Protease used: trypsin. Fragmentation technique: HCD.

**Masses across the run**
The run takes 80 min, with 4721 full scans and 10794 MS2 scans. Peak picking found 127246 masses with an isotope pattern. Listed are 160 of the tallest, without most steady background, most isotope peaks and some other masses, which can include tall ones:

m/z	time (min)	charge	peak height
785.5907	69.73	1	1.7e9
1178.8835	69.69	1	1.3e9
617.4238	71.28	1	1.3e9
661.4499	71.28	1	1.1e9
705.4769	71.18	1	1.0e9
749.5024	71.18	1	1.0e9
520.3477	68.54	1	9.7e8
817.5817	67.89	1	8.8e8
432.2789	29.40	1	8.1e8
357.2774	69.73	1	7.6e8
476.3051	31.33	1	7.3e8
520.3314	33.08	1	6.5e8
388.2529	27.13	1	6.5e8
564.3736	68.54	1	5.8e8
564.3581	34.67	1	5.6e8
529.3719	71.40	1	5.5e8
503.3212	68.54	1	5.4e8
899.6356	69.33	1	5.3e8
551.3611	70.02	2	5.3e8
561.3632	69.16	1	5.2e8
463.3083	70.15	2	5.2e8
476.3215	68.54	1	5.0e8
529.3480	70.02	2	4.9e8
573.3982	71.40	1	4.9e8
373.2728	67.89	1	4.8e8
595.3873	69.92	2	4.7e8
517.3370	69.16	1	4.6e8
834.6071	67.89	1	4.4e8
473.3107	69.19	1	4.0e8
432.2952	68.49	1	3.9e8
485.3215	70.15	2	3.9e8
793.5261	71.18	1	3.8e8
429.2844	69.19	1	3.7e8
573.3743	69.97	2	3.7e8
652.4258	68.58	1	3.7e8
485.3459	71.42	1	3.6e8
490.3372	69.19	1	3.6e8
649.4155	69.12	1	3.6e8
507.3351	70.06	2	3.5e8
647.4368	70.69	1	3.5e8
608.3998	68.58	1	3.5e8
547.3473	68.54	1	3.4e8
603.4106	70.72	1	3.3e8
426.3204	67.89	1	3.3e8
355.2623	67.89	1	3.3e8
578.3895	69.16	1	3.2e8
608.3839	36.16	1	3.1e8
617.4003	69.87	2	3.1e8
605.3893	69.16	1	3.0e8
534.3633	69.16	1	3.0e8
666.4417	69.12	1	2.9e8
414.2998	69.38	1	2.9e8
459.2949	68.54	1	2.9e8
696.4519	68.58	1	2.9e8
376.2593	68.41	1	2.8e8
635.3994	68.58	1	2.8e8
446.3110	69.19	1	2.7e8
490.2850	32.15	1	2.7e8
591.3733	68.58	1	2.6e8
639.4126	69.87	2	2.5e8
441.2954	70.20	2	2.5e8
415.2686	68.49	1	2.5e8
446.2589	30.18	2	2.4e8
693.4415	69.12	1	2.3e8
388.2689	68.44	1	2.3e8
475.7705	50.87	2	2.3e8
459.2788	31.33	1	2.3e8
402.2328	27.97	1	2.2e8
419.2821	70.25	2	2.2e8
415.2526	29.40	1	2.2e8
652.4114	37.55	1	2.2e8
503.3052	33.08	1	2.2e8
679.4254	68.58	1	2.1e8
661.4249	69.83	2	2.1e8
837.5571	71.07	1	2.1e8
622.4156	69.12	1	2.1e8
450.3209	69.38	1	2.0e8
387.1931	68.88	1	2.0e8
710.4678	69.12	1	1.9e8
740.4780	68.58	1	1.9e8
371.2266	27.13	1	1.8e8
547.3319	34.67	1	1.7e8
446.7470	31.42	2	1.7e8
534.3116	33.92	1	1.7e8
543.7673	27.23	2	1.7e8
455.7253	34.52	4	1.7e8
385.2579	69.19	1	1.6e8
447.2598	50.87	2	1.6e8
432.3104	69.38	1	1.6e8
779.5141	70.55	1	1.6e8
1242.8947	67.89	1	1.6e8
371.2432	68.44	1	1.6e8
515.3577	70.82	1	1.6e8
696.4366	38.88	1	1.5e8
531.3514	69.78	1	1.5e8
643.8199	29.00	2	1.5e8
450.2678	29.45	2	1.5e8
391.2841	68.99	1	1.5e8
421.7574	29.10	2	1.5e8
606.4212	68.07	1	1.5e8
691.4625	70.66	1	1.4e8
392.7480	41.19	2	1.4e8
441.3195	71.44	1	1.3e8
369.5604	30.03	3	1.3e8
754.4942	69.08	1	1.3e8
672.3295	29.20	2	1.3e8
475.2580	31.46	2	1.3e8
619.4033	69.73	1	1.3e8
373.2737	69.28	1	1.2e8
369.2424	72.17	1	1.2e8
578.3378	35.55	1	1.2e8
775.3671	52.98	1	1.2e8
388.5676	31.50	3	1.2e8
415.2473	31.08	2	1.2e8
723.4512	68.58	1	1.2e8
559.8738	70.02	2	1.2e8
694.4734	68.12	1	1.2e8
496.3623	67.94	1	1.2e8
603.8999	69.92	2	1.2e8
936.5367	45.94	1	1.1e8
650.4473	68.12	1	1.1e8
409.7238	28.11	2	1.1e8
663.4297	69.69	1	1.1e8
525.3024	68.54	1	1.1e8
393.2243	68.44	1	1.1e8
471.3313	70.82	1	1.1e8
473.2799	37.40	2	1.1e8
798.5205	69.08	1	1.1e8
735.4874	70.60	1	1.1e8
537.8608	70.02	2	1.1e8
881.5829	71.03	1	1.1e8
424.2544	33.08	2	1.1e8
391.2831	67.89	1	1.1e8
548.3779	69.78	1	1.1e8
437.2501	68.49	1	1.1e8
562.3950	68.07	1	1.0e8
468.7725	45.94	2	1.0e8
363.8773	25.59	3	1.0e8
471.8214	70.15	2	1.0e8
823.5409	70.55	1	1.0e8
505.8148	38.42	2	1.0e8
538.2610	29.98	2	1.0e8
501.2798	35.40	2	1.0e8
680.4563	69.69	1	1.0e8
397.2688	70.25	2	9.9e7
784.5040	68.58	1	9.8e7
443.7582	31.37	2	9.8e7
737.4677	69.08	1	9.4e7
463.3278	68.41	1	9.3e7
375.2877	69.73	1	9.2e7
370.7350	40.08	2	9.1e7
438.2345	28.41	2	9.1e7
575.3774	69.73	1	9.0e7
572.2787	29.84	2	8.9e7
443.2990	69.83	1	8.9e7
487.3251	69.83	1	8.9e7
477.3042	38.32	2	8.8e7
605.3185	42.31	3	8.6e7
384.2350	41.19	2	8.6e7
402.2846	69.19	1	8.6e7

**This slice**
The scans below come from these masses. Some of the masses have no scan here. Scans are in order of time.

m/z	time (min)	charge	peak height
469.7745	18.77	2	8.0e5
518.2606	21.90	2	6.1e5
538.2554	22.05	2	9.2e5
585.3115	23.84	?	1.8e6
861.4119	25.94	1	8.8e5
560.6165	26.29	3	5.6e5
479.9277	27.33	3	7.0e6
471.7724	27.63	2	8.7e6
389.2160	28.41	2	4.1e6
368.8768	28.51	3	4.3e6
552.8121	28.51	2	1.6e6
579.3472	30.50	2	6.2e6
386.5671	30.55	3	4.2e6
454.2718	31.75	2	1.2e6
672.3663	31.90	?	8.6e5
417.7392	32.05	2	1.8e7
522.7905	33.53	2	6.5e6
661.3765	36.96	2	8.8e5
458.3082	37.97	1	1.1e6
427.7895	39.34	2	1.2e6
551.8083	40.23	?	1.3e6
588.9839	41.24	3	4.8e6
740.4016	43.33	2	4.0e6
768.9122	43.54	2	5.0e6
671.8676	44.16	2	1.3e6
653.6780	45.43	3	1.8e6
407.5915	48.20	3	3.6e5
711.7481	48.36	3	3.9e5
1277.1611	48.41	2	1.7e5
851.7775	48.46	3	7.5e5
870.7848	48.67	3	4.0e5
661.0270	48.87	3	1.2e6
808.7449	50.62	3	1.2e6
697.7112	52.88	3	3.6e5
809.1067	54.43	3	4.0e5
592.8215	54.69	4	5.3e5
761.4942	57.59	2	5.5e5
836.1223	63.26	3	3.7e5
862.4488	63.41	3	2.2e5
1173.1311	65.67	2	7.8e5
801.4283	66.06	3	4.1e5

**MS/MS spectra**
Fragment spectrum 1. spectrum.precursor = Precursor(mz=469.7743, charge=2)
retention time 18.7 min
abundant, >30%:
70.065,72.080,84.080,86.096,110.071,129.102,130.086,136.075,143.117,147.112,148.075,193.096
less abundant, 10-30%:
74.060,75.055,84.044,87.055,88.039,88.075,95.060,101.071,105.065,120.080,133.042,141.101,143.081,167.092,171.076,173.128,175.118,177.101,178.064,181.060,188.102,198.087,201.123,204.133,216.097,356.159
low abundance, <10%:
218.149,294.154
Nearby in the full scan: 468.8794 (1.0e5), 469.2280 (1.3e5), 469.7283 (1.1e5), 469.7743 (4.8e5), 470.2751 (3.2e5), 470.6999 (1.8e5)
Assigned peaks: nothing assigned
Best match: no confident match

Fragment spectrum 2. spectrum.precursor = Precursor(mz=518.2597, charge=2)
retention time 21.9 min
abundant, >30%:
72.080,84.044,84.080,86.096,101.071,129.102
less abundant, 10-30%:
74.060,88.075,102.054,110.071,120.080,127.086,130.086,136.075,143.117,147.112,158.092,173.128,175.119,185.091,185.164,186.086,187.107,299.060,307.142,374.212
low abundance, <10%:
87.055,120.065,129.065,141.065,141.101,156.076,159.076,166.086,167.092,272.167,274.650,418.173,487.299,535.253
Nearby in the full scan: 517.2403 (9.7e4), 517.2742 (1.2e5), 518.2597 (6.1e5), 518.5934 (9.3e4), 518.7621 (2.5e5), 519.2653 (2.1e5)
Assigned peaks:
- V immonium, 72.080
- T immonium, 74.060
- E-H2O immonium, 84.044
- K-NH3 immonium, 84.080
- L/I immonium, 86.096
- a1, 101.071
- E immonium, 102.054
- b1, 129.065
- y1-H2O, 129.102
- y1-NH3, 130.086
- int GT-H2O, 141.065
- y1, 147.112
- a2, 158.092
- int GT, 159.076
- b2, 186.086
- y2, 307.142
- y3-H2O, 418.173
- y4, 535.253
Best match: [Carbamidomethyl]-AGTTLVEC[Carbamidomethyl]K
Match probability: 0.80
Lower-ranked matches: none

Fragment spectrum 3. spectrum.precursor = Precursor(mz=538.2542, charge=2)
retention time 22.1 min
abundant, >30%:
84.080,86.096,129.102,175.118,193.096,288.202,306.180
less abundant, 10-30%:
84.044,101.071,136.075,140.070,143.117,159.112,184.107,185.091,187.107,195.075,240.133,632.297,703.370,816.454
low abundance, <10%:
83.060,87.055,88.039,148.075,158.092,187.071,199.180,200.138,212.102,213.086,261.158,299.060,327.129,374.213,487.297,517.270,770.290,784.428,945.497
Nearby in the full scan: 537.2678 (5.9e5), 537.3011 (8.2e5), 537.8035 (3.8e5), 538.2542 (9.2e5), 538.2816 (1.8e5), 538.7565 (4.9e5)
Assigned peaks:
- Q-NH3 immonium, 84.044
- L/I immonium, 86.096
- N immonium, 87.055
- D immonium, 88.039
- a1, 101.071
- y1-NH3, 158.092
- y1, 175.118
- b2-H2O, 212.102
- b2-NH3, 213.086
- y2, 288.202
- b3-H2O, 327.129
- y4, 517.270
- y5, 632.297
- b7-H2O, 770.290
Best match: QTDVDNDLR
Match probability: 0.99
Lower-ranked matches: none

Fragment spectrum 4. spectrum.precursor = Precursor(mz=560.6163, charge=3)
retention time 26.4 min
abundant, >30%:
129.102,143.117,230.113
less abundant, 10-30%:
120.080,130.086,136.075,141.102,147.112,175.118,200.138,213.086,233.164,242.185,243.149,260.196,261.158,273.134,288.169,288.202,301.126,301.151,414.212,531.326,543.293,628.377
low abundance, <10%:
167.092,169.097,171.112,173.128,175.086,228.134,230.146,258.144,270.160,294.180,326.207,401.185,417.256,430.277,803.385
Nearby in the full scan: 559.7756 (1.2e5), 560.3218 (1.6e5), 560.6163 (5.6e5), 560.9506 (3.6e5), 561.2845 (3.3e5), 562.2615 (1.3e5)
Assigned peaks:
- a1, 129.102
- y1, 175.118
- int ASA, 230.113
- a2, 242.185
- int TGV, 258.144
- y4, 430.277
- y5, 531.326
- y6, 628.377
Best match: [Carbamidomethyl]-VIGHDEDASAPTGVVR
Match probability: 0.30
Lower-ranked matches: none

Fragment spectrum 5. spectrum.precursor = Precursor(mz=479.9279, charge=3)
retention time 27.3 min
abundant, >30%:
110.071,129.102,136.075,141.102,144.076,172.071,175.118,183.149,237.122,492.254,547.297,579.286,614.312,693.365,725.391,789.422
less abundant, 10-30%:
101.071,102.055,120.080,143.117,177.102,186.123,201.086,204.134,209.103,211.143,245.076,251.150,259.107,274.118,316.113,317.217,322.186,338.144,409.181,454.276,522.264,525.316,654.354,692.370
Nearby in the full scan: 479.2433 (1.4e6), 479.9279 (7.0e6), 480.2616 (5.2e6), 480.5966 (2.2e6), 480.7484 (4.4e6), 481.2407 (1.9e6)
Assigned peaks:
- E immonium, 102.055
- H immonium, 110.071
- y1-H2O, 129.102
- b2-H2O++, 141.102
- b1, 186.123
- y2, 204.134
- int DEA, 316.113
- y3, 317.217
- int AHL, 322.186
- int EAH, 338.144
- int AEAH, 409.181
- y4, 454.276
- y5, 525.316
- b5, 614.312
- y6, 654.354
- y7, 725.391
Best match: [Carbamidomethyl]-KLDEAVAEAHLGK
Match probability: 0.75
Lower-ranked matches: none

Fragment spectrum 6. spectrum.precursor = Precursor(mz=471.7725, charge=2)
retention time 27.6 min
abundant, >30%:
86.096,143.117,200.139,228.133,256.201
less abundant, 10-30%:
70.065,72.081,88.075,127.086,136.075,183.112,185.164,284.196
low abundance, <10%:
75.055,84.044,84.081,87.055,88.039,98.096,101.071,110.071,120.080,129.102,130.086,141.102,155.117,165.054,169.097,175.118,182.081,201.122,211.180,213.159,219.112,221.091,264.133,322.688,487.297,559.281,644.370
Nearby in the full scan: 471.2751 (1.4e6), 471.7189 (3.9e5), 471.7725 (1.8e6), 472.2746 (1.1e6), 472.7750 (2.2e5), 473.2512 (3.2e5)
Assigned peaks: nothing assigned
Best match: no reliable match

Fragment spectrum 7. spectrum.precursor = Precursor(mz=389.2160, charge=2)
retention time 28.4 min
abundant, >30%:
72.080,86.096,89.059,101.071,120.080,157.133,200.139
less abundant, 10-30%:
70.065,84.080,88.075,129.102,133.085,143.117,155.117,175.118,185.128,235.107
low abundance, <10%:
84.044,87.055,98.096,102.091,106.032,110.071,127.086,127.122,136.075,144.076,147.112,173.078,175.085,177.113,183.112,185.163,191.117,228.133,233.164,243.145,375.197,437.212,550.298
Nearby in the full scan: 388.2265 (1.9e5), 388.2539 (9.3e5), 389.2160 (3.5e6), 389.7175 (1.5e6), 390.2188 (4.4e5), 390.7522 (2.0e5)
Assigned peaks:
- K-NH3 immonium, 84.080
- L/I immonium, 86.096
- N immonium, 87.055
- F immonium, 120.080
- y1-H2O, 129.102
- y1, 147.112
- a2, 157.133
- b2, 185.128
- y2-H2O, 243.145
- y3, 375.197
Best match: ALAFNNK
Match probability: 0.60
Lower-ranked matches: none

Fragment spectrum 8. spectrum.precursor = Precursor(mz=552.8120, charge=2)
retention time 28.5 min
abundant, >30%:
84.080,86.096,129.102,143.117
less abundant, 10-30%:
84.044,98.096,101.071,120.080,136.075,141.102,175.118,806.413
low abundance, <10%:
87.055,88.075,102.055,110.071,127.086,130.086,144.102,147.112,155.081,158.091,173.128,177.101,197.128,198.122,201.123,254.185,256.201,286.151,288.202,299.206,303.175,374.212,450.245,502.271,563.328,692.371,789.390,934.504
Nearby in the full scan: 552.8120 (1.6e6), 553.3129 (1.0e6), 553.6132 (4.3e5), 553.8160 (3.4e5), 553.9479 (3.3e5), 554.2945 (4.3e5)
Assigned peaks:
- E-H2O immonium, 84.044
- K-NH3 immonium, 84.080
- L/I immonium, 86.096
- N immonium, 87.055
- Q immonium, 101.071
- E immonium, 102.055
- F immonium, 120.080
- a1, 143.117
- y1-NH3, 158.091
- y1, 175.118
- y2-NH3, 286.151
- b2, 299.206
- y2, 303.175
- y3, 450.245
- y4, 563.328
- y5, 692.371
- y6-NH3, 789.390
- y6, 806.413
- y7, 934.504
Best match: [Carbamidomethyl]-LKNELFQR
Match probability: 0.90
Lower-ranked matches: none

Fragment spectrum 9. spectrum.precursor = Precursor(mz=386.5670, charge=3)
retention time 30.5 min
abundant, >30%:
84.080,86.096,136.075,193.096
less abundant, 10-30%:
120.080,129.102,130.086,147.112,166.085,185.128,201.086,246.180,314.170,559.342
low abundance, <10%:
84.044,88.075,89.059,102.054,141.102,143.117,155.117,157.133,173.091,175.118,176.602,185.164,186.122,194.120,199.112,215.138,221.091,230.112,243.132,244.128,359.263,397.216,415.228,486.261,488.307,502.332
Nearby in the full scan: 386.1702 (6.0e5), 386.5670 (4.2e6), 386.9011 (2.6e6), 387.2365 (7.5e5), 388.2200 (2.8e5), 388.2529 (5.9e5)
Assigned peaks:
- E-H2O immonium, 84.044
- K-NH3 immonium, 84.080
- L/I immonium, 86.096
- E immonium, 102.054
- y1-H2O, 129.102
- y1-NH3, 130.086
- y1, 147.112
- b1, 186.122
- b3-H2O++, 199.112
- y2, 246.180
- int LAE, 314.170
- y3, 359.263
- b3-H2O, 397.216
- b3, 415.228
- b4, 486.261
- y4, 488.307
- y5, 559.342
Best match: [Carbamidomethyl]-KQTALAELVK
Match probability: 0.85
Lower-ranked matches: none

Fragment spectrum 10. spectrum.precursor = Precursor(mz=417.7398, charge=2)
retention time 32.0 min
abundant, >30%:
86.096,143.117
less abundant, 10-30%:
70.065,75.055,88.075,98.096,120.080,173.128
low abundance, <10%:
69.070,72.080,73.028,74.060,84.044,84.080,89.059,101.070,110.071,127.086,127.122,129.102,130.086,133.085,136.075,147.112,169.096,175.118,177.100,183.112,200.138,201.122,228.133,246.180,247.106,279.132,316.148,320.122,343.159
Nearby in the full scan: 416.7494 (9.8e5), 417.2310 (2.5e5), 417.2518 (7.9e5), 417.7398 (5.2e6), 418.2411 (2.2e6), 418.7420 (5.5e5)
Assigned peaks: nothing assigned
Best match: no peptide assigned

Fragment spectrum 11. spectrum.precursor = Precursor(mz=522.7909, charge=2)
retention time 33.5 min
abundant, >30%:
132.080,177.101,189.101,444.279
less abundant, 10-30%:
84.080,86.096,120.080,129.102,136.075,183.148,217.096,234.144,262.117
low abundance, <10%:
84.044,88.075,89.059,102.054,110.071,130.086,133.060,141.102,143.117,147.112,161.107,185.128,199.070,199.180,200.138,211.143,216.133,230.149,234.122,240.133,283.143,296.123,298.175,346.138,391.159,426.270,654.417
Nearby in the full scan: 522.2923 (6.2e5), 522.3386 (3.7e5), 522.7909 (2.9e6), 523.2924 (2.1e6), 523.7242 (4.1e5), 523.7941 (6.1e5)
Assigned peaks:
- E-H2O immonium, 84.044
- K-NH3 immonium, 84.080
- L/I immonium, 86.096
- E immonium, 102.054
- F immonium, 120.080
- y1-H2O, 129.102
- y1-NH3, 130.086
- y1, 147.112
- a1, 177.101
- int PI-CO, 183.148
- int PI, 211.143
- y2-H2O, 216.133
- a2, 234.122
- y2, 234.144
- b2, 262.117
- int PIS, 298.175
- b3, 391.159
- y4-H2O, 426.270
- y4, 444.279
- y6, 654.417
Best match: [Carbamidomethyl]-FGEPIPISK
Match probability: 0.70
Lower-ranked matches: none

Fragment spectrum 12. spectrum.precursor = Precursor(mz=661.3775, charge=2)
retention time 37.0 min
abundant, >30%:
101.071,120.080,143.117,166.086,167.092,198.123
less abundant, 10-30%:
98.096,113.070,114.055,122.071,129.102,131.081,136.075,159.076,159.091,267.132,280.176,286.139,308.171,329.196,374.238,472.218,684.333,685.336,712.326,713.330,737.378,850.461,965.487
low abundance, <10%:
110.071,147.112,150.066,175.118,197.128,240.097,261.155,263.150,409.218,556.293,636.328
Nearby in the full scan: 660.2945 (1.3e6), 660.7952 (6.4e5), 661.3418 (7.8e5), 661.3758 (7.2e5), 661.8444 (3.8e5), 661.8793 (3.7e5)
Assigned peaks:
- H immonium, 110.071
- y1-H2O, 129.102
- y1, 147.112
- a1, 167.092
- y3, 261.155
- a2, 280.176
- b2, 308.171
- y4, 374.238
- b3, 409.218
Best match: [Carbamidomethyl]-HLTPVTLELGGK
Match probability: 0.20
Lower-ranked matches: H[Carbamidomethyl]LTPVTLELGGK 0.15
Too few site-determining ions to place the modification firmly.

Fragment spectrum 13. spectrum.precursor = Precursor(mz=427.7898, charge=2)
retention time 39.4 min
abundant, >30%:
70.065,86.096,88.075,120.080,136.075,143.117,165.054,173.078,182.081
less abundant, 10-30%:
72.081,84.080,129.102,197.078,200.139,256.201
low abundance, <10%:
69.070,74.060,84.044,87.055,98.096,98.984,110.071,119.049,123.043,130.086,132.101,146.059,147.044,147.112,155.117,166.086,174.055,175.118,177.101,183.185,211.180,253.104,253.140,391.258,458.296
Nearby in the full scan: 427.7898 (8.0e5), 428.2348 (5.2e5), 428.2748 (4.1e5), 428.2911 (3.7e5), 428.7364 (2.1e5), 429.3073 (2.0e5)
Assigned peaks: nothing assigned
Best match: unknown

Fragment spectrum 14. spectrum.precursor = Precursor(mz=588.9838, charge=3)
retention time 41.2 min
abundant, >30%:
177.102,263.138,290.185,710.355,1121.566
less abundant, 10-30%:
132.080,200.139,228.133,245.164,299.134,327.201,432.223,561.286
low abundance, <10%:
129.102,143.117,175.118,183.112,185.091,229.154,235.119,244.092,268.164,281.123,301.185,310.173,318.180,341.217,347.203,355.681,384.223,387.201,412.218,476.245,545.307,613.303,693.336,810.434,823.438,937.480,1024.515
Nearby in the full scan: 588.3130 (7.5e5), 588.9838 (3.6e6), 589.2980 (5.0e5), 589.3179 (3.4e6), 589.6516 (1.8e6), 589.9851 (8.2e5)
Assigned peaks:
- y1, 175.118
- a1, 177.102
- int PS, 185.091
- int IN-CO, 200.139
- int IN, 228.133
- int PH, 235.119
- int PSN-H2O, 281.123
- a2, 290.185
- int PSN, 299.134
- b2, 318.180
- int NLV, 327.201
- int INL, 341.217
- y3, 347.203
- y6++, 355.681
- int PSNL, 412.218
- b3, 432.223
- y4, 476.245
- b4, 545.307
- y10++, 561.286
- y5, 613.303
- y6, 710.355
- y7, 823.438
- y8, 937.480
- y9, 1024.515
- y10, 1121.566
Best match: [Carbamidomethyl]-FINLVPSNLPHEATR
Match probability: 0.70
Lower-ranked matches: none

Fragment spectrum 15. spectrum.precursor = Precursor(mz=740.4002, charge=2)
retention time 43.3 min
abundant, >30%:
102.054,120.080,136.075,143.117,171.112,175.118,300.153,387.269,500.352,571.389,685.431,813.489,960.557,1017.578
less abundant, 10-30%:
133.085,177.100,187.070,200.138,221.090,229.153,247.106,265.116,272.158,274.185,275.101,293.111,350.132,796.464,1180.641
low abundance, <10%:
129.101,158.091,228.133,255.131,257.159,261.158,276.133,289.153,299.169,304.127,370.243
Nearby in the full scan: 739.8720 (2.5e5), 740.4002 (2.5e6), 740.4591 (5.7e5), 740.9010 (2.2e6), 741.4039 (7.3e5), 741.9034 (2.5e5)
Assigned peaks:
- E immonium, 102.054
- F immonium, 120.080
- Y immonium, 136.075
- a2, 143.117
- y1-NH3, 158.091
- b2, 171.112
- y1, 175.118
- int GE, 187.070
- int YG, 221.090
- y2-NH3, 257.159
- int EY-CO, 265.116
- a3, 272.158
- y2, 274.185
- int EY-H2O, 275.101
- int FQ, 276.133
- int EY, 293.111
- int NAI, 299.169
- b3, 300.153
- int GEY, 350.132
- y3-NH3, 370.243
- y3, 387.269
- y4, 500.352
- y5, 571.389
- y6, 685.431
- y7-NH3, 796.464
- y7, 813.489
- y8, 960.557
- y9, 1017.578
- y10, 1180.641
Best match: LGEYGFQNAILVR
Match probability: 0.55
Lower-ranked matches: LGEYGFQNALIVR 0.40
I/L variants: identical fragment masses.

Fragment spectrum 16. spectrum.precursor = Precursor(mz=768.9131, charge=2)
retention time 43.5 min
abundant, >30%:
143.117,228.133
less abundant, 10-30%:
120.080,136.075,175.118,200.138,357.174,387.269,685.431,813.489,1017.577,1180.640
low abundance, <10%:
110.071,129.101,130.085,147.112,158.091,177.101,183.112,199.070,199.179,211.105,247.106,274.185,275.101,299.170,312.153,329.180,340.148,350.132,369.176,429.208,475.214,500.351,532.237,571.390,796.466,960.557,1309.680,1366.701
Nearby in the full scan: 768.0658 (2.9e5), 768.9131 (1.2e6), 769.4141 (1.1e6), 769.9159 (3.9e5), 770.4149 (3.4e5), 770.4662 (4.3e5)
Assigned peaks:
- F immonium, 120.080
- Y immonium, 136.075
- a1, 143.117
- y1-NH3, 158.091
- y1, 175.118
- a2, 200.138
- b2, 228.133
- y2, 274.185
- int NAI, 299.170
- a3, 329.180
- int GEY, 350.132
- b3, 357.174
- y3, 387.269
- y4, 500.351
- y5, 571.390
- y6, 685.431
- y7-NH3, 796.466
- y7, 813.489
- y8, 960.557
- y9, 1017.577
- y10, 1180.640
- y11, 1309.680
- y12, 1366.701
Best match: [Carbamidomethyl]-LGEYGFQNAILVR
Match probability: 0.45
Lower-ranked matches: [Carbamidomethyl]-LGEYGFQNALIVR 0.45
I/L variants: identical fragment masses.

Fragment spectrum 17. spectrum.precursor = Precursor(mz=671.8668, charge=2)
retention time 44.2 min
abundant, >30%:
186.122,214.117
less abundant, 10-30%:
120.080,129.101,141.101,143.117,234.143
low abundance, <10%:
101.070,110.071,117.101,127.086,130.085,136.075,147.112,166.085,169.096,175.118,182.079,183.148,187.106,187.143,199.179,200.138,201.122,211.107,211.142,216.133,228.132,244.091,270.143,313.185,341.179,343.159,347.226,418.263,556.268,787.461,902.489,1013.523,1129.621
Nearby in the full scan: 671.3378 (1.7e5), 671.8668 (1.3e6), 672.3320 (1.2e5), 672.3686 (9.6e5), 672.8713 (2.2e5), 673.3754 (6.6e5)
Assigned peaks:
- Q immonium, 101.070
- y1-H2O, 129.101
- y1-NH3, 130.085
- y1, 147.112
- a2, 186.122
- int VQ-CO, 200.138
- int IS, 201.122
- b2, 214.117
- y2-H2O, 216.133
- int VQ, 228.132
- y2, 234.143
- int QD, 244.091
- b3, 313.185
- int VQD, 343.159
- y3, 347.226
- y4, 418.263
- b5, 556.268
- y7, 787.461
- y8, 902.489
- y9-NH3, 1013.523
- y10, 1129.621
Best match: [Carbamidomethyl]-GVVQDLQQAISK
Match probability: 0.75
Lower-ranked matches: none

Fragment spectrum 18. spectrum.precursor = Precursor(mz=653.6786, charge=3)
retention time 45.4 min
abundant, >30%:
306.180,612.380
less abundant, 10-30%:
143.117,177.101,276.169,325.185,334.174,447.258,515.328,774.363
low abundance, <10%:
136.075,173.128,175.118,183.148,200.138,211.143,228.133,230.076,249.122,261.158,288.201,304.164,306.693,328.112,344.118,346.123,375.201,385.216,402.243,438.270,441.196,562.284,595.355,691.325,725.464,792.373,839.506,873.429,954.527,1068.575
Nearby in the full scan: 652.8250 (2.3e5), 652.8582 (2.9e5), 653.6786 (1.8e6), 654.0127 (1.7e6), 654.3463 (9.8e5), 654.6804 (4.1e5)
Assigned peaks:
- Y immonium, 136.075
- a1, 143.117
- y1, 175.118
- int IP-CO, 183.148
- int NI-CO, 200.138
- int IP, 211.143
- int NI, 228.133
- int ND, 230.076
- y2, 288.201
- a2, 306.180
- y5++, 306.693
- int NIP, 325.185
- int DET-H2O, 328.112
- b2, 334.174
- int NDN, 344.118
- int DET, 346.123
- y3-NH3, 385.216
- y3, 402.243
- int NIPL, 438.270
- b3, 447.258
- y4, 515.328
- b4, 562.284
- y5-NH3, 595.355
- y5, 612.380
- b5, 691.325
- y6, 725.464
- b6-H2O, 774.363
- b6, 792.373
- y7, 839.506
- b7-H2O, 873.429
- y8, 954.527
- y9, 1068.575
Best match: [Carbamidomethyl]-LYIDETVNDNIPLNLR
Match probability: 0.70
Lower-ranked matches: none

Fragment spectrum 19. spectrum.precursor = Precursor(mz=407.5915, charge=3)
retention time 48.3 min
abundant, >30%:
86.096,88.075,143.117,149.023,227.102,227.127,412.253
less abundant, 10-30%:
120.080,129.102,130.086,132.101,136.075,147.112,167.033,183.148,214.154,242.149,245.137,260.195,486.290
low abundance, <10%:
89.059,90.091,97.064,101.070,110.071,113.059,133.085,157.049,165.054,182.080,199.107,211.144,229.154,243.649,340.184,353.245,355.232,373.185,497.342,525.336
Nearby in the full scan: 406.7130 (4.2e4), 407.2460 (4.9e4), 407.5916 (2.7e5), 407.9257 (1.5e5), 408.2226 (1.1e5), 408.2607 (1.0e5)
Assigned peaks:
- L/I immonium, 86.096
- y1-H2O, 129.102
- y1-NH3, 130.086
- a1, 143.117
- y1, 147.112
- a2, 214.154
- b2, 242.149
- y4++, 243.649
- y2, 260.195
- int LPE, 340.184
- b3, 355.232
- b4, 412.253
- y4, 486.290
- a5, 497.342
- b5, 525.336
Best match: [Carbamidomethyl]-IALGIPLPEIK
Match probability: 0.70
Lower-ranked matches: none

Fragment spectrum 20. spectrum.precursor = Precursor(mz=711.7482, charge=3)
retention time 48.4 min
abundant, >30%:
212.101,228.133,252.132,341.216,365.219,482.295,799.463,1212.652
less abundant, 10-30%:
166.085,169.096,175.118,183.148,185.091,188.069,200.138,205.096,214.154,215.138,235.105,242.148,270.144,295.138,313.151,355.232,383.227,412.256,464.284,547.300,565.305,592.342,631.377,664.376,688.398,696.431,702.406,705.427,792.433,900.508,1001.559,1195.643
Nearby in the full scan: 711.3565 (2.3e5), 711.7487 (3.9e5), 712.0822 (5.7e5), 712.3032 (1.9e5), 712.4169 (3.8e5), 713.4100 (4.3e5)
Assigned peaks:
- int PA, 169.096
- y1, 175.118
- a2, 200.138
- int PN, 212.101
- int TI, 215.138
- b2, 228.133
- int PAT-H2O, 252.132
- int PAT, 270.144
- int PNT-H2O, 295.138
- int PNT, 313.151
- b3, 341.216
- int IPAT, 383.227
- int PATIV, 482.295
- b6-H2O, 592.342
- y5, 631.377
- y6, 702.406
- b7-H2O, 705.427
- y7, 799.463
- y8, 900.508
- y9, 1001.559
- y11, 1212.652
Best match: [Carbamidomethyl]-LGIPATIVVPNTTPALTIER
Match probability: 0.40
Lower-ranked matches: none

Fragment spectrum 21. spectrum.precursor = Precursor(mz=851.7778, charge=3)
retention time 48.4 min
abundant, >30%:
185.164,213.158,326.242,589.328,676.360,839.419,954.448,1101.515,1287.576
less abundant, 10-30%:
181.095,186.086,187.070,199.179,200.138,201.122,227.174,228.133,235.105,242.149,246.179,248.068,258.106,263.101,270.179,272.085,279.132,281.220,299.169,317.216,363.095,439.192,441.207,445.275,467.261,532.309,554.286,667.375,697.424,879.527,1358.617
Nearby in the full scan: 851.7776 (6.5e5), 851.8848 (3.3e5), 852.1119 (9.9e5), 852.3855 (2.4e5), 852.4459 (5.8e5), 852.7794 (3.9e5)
Assigned peaks:
- a2, 185.164
- int GQ, 186.086
- int GE, 187.070
- int LI-CO, 199.179
- int LS, 201.122
- b2, 213.158
- int LI, 227.174
- int GGL, 228.133
- int FD-CO, 235.105
- y2, 246.179
- int AGE, 258.106
- int FD, 263.101
- int IGQ, 299.169
- y3, 317.216
- b3, 326.242
- y4, 445.275
- y5, 532.309
- y6, 589.328
- y7, 676.360
- b8, 697.424
- y8, 839.419
- b10-H2O, 879.527
- y9, 954.448
- y10, 1101.515
- y12, 1287.576
- y13, 1358.617
Best match: VLILGSGGLSIGQAGEFDYSGSQAVK
Match probability: 0.99
Lower-ranked matches: none

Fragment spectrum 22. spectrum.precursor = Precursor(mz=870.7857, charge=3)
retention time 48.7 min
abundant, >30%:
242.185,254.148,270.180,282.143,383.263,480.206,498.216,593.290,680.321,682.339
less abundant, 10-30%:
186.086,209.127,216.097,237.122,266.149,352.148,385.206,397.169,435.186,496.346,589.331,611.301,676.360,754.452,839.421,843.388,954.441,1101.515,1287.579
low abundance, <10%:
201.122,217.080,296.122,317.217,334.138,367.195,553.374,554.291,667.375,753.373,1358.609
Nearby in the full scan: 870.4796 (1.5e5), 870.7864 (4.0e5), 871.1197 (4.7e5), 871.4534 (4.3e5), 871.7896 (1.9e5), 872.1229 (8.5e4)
Against scan 21, this peptide measures about 57.02 Da heavier. Recurring here: scan 21's y3, y6, y7, y8, y9, y10, y12 and y13. Shifted by that mass: that scan's b2 to 270.180, b3 to 383.263.
Assigned peaks:
- int GQ, 186.086
- int LS, 201.122
- int SQ, 216.097
- a2, 242.185
- b2, 270.180
- y3, 317.217
- int GEF, 334.138
- b3, 383.263
- b4, 496.346
- y6, 589.331
- y7, 676.360
- y8, 839.421
- y9, 954.441
- y10, 1101.515
- y12, 1287.579
- y13, 1358.609
Best match: [Carbamidomethyl]-VLILGSGGLSIGQAGEFDYSGSQAVK
Match probability: 0.75
Lower-ranked matches: none

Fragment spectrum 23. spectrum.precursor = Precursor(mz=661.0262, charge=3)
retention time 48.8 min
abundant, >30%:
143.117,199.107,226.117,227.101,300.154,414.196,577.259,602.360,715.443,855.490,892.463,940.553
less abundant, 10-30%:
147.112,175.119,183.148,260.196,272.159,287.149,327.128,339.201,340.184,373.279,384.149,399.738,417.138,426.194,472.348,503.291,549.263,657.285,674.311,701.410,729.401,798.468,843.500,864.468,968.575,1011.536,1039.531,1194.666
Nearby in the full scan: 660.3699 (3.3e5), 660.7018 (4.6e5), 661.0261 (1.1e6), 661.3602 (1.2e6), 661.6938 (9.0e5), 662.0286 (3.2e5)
Assigned peaks:
- a1, 143.117
- y1, 147.112
- int PE-CO, 199.107
- int PE, 227.101
- y2, 260.196
- a2, 272.159
- b2, 300.154
- int PND, 327.128
- int IPE, 340.184
- y3, 373.279
- int GPND, 384.149
- y7++, 399.738
- b3, 414.196
- int PNDV, 426.194
- y4, 472.348
- a4, 549.263
- b4, 577.259
- b5-NH3, 657.285
- b5, 674.311
- y6, 701.410
- y7, 798.468
- y8, 855.490
- y9, 968.575
- y11, 1194.666
Best match: [Carbamidomethyl]-LENYPIPELGPNDVLLK
Match probability: 0.75
Lower-ranked matches: none

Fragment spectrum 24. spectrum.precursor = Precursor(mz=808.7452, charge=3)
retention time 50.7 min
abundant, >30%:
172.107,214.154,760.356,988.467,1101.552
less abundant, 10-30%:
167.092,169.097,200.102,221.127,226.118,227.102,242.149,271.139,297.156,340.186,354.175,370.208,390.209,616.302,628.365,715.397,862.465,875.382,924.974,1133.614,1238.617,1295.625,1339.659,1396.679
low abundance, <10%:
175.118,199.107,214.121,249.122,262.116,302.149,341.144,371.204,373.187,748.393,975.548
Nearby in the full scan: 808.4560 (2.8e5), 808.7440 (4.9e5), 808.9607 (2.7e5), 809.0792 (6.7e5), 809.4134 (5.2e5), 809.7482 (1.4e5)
Assigned peaks:
- a2, 172.107
- y1, 175.118
- int PE-CO, 199.107
- b2, 200.102
- int TF-CO, 221.127
- int PE, 227.102
- int TF, 249.122
- int FN, 262.116
- b3, 271.139
- int PEL, 340.186
- int NPE, 341.144
- b4-H2O, 354.175
- y3, 390.209
- y5, 616.302
- y7, 760.356
- y8, 875.382
- y9, 988.467
- y10, 1101.552
- y11, 1238.617
- y12, 1339.659
Best match: [Carbamidomethyl]-AAATFNPELITHILDGSPENTR
Match probability: 0.65
Lower-ranked matches: AAATFNPELITH[Carbamidomethyl]ILDGSPENTR 0.05
Too few site-determining ions to place the modification firmly.

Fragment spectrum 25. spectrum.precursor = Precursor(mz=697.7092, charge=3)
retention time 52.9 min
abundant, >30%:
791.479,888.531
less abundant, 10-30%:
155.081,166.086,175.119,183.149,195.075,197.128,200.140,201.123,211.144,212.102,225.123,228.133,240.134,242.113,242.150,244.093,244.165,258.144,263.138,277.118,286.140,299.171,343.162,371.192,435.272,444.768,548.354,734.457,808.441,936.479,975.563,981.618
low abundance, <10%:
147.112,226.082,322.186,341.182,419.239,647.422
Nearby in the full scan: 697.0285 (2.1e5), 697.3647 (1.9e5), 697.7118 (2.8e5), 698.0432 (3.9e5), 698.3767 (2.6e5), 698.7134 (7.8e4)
Assigned peaks:
- int PG, 155.081
- y1, 175.119
- int NL-CO, 200.140
- int LS, 201.123
- b2-NH3, 225.123
- int EN-H2O, 226.082
- int NL, 228.133
- int SPG, 242.113
- b2, 242.150
- int EN, 244.093
- int EF, 277.118
- y2, 322.186
- int PGSV, 341.182
- b3, 371.192
- y3, 435.272
- y8++, 444.768
- y4, 548.354
- y5, 647.422
- y6, 734.457
- y7, 791.479
- y8, 888.531
- y9, 975.563
Best match: IQEIEFENLSPGSVIIFR
Match probability: 0.99
Lower-ranked matches: none

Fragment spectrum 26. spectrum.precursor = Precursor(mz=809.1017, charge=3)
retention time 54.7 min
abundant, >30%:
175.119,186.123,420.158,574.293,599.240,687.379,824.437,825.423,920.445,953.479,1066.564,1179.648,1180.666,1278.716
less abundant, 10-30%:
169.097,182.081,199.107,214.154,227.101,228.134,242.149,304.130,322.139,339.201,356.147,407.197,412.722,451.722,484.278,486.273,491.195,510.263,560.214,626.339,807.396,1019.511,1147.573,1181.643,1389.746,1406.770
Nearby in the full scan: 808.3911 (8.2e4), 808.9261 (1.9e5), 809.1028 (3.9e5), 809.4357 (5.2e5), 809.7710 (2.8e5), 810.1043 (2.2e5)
Assigned peaks:
- y1, 175.119
- b1, 186.123
- int VQ, 228.134
- y7++, 412.722
- b8-H2O++, 451.722
- b9++, 510.263
- y5, 574.293
- y6, 687.379
- y7, 824.437
- b8, 920.445
- y8, 953.479
- b9, 1019.511
- y9, 1066.564
- b10, 1147.573
- y10, 1179.648
- y11, 1278.716
- y12-NH3, 1389.746
- y12, 1406.770
Best match: [Carbamidomethyl]-KFDVNTSAVQVLIEHIGNLDR
Match probability: 0.90
Lower-ranked matches: none

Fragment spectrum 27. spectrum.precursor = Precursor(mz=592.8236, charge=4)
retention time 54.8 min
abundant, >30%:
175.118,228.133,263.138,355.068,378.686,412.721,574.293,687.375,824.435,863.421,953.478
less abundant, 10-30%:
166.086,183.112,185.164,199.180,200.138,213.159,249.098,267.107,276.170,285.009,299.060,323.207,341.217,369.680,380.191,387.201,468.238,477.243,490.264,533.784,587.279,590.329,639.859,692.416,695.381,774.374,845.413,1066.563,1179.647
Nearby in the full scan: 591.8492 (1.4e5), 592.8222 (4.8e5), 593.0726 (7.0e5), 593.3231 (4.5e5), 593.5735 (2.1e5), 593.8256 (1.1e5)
Compared with scan 26, this peptide measures about 57.02 Da lighter. Recurring here: that scan's y1, y5, y6, y7, y7++, y8, y9 and y10. Shifted by that mass: that scan's b8 to 863.421.
Assigned peaks:
- y1, 175.118
- int VL-CO, 185.164
- int VQ-CO, 200.138
- int VL, 213.159
- int VQ, 228.133
- int EH-H2O, 249.098
- int EH, 267.107
- b2, 276.170
- int QVL, 341.217
- int IEH, 380.191
- y7++, 412.721
- y8-H2O++, 468.238
- y8++, 477.243
- b4, 490.264
- y9++, 533.784
- y5, 574.293
- b5-NH3, 587.279
- y10++, 590.329
- y11++, 639.859
- y6, 687.375
- y12-NH3++, 695.381
- b7-H2O, 774.374
- y7, 824.435
- b8-H2O, 845.413
- b8, 863.421
- y8, 953.478
- y9, 1066.563
- y10, 1179.647
Best match: KFDVNTSAVQVLIEHIGNLDR
Match probability: 0.99
Lower-ranked matches: none

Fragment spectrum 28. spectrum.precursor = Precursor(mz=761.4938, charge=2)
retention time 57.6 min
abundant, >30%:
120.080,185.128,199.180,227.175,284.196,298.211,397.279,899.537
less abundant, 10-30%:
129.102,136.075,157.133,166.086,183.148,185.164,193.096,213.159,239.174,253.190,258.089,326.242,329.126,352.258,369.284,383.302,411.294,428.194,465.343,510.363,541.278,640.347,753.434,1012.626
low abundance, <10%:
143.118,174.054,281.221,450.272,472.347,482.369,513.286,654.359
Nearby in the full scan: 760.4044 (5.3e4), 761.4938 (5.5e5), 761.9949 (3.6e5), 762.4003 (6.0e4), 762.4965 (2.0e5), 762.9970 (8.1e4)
Assigned peaks:
- y1-H2O, 129.102
- a2, 199.180
- b2, 227.175
- int ALV, 284.196
- b3, 298.211
- int LVI, 326.242
- int PC[Carbamidomethyl]A, 329.126
- a4, 383.302
- int LALV, 397.279
- b4, 411.294
- int PC[Carbamidomethyl]AV, 428.194
- y8++, 450.272
- y4, 472.347
- a5, 482.369
- b5, 510.363
- int PC[Carbamidomethyl]AVL, 541.278
- int PC[Carbamidomethyl]AVLV, 640.347
- y8, 899.537
- y9, 1012.626
Best match: ILALVIPC[Carbamidomethyl]AVLVLK
Match probability: 0.90
Lower-ranked matches: none

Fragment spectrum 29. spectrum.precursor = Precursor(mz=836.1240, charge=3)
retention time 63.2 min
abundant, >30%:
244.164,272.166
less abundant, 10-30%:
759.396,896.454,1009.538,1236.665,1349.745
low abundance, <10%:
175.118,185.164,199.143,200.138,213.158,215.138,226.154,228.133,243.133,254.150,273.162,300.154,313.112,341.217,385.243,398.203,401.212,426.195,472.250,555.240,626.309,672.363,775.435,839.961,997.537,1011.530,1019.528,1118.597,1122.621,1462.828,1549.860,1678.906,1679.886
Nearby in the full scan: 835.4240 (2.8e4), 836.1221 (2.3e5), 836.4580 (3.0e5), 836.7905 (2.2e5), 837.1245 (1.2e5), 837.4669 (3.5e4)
Assigned peaks:
- y1, 175.118
- int IN-CO, 200.138
- int LE-CO, 215.138
- int IN, 228.133
- int LE, 243.133
- a2, 244.164
- b2-H2O, 254.150
- int LEG, 300.154
- int IIN, 341.217
- b3, 385.243
- y3, 401.212
- y4, 472.250
- y6, 672.363
- y7, 759.396
- y14++, 775.435
- y15++, 839.961
- y8, 896.454
- y9, 1009.538
- y10, 1122.621
- y11, 1236.665
- y12, 1349.745
- y13, 1462.828
- y14, 1549.860
- y15, 1678.906
Best match: [Carbamidomethyl]-TLLEGSGLESIINIIHSSLAEPR
Match probability: 0.70
Lower-ranked matches: none

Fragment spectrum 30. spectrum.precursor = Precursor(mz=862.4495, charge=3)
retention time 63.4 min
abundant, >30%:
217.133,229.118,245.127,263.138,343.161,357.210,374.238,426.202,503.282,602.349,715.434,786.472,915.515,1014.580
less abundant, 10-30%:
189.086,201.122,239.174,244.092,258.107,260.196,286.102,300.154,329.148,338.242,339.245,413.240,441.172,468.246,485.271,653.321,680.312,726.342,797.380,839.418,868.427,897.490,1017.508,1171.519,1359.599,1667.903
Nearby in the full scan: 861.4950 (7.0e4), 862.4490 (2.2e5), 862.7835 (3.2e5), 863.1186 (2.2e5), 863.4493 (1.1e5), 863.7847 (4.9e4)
Assigned peaks:
- b2, 189.086
- int DL-CO, 201.122
- int DL, 229.118
- int EN, 244.092
- b3-H2O, 258.107
- y2, 260.196
- int VEA, 300.154
- int VEN, 343.161
- y3-NH3, 357.210
- y3, 374.238
- int VEAI, 413.240
- int HSTD, 441.172
- y4-H2O, 485.271
- y4, 503.282
- y5, 602.349
- y6, 715.434
- y7, 786.472
- y8, 915.515
- y9, 1014.580
- b14, 1359.599
Best match: STSTDAASVVHSTDLVVEAIVENLK
Match probability: 0.90
Lower-ranked matches: none

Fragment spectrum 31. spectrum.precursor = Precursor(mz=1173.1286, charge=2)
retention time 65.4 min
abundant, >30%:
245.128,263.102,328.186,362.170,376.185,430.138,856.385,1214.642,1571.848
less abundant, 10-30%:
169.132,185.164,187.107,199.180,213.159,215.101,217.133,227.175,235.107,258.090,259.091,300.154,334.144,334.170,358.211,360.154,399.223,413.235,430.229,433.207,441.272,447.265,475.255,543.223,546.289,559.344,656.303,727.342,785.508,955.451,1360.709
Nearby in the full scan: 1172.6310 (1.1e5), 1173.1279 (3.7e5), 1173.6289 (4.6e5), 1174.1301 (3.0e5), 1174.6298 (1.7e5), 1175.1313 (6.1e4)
Assigned peaks:
- a2, 235.107
- b2, 263.102
- int LAD, 300.154
- int DVI, 328.186
- int PFI, 358.211
- int DPF, 360.154
- b3, 362.170
- int GDLL, 399.223
- int ILAD, 413.235
- int PC[Carbamidomethyl]GD, 430.138
- int DVIL, 441.272
- b4, 475.255
- int PC[Carbamidomethyl]GDL, 543.223
- y5, 559.344
- int PC[Carbamidomethyl]GDLL, 656.303
- y7, 785.508
- y11, 1214.642
- y14, 1571.848
Best match: FDVILADPFIPC[Carbamidomethyl]GDLLAEVLK
Match probability: 0.90
Lower-ranked matches: none

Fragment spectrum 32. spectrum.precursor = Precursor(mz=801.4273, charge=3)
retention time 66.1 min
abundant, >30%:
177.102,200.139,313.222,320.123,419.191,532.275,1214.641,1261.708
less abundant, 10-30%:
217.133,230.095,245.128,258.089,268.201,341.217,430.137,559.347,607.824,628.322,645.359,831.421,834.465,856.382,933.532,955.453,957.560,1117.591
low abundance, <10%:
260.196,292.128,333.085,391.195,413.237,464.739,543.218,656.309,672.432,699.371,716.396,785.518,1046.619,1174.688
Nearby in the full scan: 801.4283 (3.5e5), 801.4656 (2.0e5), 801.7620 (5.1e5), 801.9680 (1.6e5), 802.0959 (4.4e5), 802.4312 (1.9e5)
Against scan 31, the neutral mass is about 57.02 Da heavier. Shared peaks include that scan's y5, y7 and y11. Shifted by that mass: scan 31's b2 to 320.123, b3 to 419.191, b4 to 532.275.
Assigned peaks:
- a1, 177.102
- int PF-CO, 217.133
- int PC[Carbamidomethyl]-CO, 230.095
- int PF, 245.128
- int PC[Carbamidomethyl], 258.089
- y2, 260.196
- a2, 292.128
- b2, 320.123
- int C[Carbamidomethyl]GD, 333.085
- a3, 391.195
- int ILAD, 413.237
- b3, 419.191
- int PC[Carbamidomethyl]GD, 430.137
- b4, 532.275
- int PC[Carbamidomethyl]GDL, 543.218
- y5, 559.347
- y11++, 607.824
- b5, 645.359
- int PC[Carbamidomethyl]GDLL, 656.309
- y6, 672.432
- b6, 716.396
- y7, 785.518
- b7, 831.421
- y9, 957.560
- y10, 1117.591
- y11, 1214.641
Best match: [Carbamidomethyl]-FDVILADPFIPC[Carbamidomethyl]GDLLAEVLK
Match probability: 0.75
Lower-ranked matches: none

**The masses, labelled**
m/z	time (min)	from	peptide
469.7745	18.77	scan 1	unassigned
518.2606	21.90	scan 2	[Carbamidomethyl]-AGTTLVEC[Carbamidomethyl]K (uncertain)
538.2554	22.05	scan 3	QTDVDNDLR
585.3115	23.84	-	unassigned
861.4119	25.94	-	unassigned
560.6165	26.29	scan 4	[Carbamidomethyl]-VIGHDEDASAPTGVVR (only a guess)
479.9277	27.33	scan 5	[Carbamidomethyl]-KLDEAVAEAHLGK (uncertain)
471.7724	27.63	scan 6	unassigned
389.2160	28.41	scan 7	ALAFNNK (uncertain)
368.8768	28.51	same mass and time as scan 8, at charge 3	[Carbamidomethyl]-LKNELFQR
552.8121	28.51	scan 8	[Carbamidomethyl]-LKNELFQR
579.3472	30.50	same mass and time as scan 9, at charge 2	[Carbamidomethyl]-KQTALAELVK
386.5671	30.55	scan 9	[Carbamidomethyl]-KQTALAELVK
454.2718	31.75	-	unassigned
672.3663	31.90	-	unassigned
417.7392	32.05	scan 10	unassigned
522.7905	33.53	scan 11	[Carbamidomethyl]-FGEPIPISK (uncertain)
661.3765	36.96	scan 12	[Carbamidomethyl]-HLTPVTLELGGK (only a guess)
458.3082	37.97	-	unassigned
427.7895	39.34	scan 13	unassigned
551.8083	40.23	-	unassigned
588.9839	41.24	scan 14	[Carbamidomethyl]-FINLVPSNLPHEATR (uncertain)
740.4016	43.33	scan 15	LGEYGFQNAILVR (I or L uncertain)
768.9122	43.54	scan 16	[Carbamidomethyl]-LGEYGFQNAILVR (I or L uncertain)
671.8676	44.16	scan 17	[Carbamidomethyl]-GVVQDLQQAISK (uncertain)
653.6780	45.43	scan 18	[Carbamidomethyl]-LYIDETVNDNIPLNLR (uncertain)
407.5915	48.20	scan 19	[Carbamidomethyl]-IALGIPLPEIK (uncertain)
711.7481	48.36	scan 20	[Carbamidomethyl]-LGIPATIVVPNTTPALTIER (only a guess)
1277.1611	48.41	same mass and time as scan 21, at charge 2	VLILGSGGLSIGQAGEFDYSGSQAVK
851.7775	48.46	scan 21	VLILGSGGLSIGQAGEFDYSGSQAVK
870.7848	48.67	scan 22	[Carbamidomethyl]-VLILGSGGLSIGQAGEFDYSGSQAVK (uncertain)
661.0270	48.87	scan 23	[Carbamidomethyl]-LENYPIPELGPNDVLLK (uncertain)
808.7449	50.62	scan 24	[Carbamidomethyl]-AAATFNPELITHILDGSPENTR (uncertain)
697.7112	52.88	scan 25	IQEIEFENLSPGSVIIFR
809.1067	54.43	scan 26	[Carbamidomethyl]-KFDVNTSAVQVLIEHIGNLDR
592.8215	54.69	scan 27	KFDVNTSAVQVLIEHIGNLDR
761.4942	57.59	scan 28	ILALVIPC[Carbamidomethyl]AVLVLK
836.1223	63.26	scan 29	[Carbamidomethyl]-TLLEGSGLESIINIIHSSLAEPR (uncertain)
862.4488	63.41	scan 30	STSTDAASVVHSTDLVVEAIVENLK
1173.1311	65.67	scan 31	FDVILADPFIPC[Carbamidomethyl]GDLLAEVLK
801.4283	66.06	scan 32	[Carbamidomethyl]-FDVILADPFIPC[Carbamidomethyl]GDLLAEVLK (uncertain)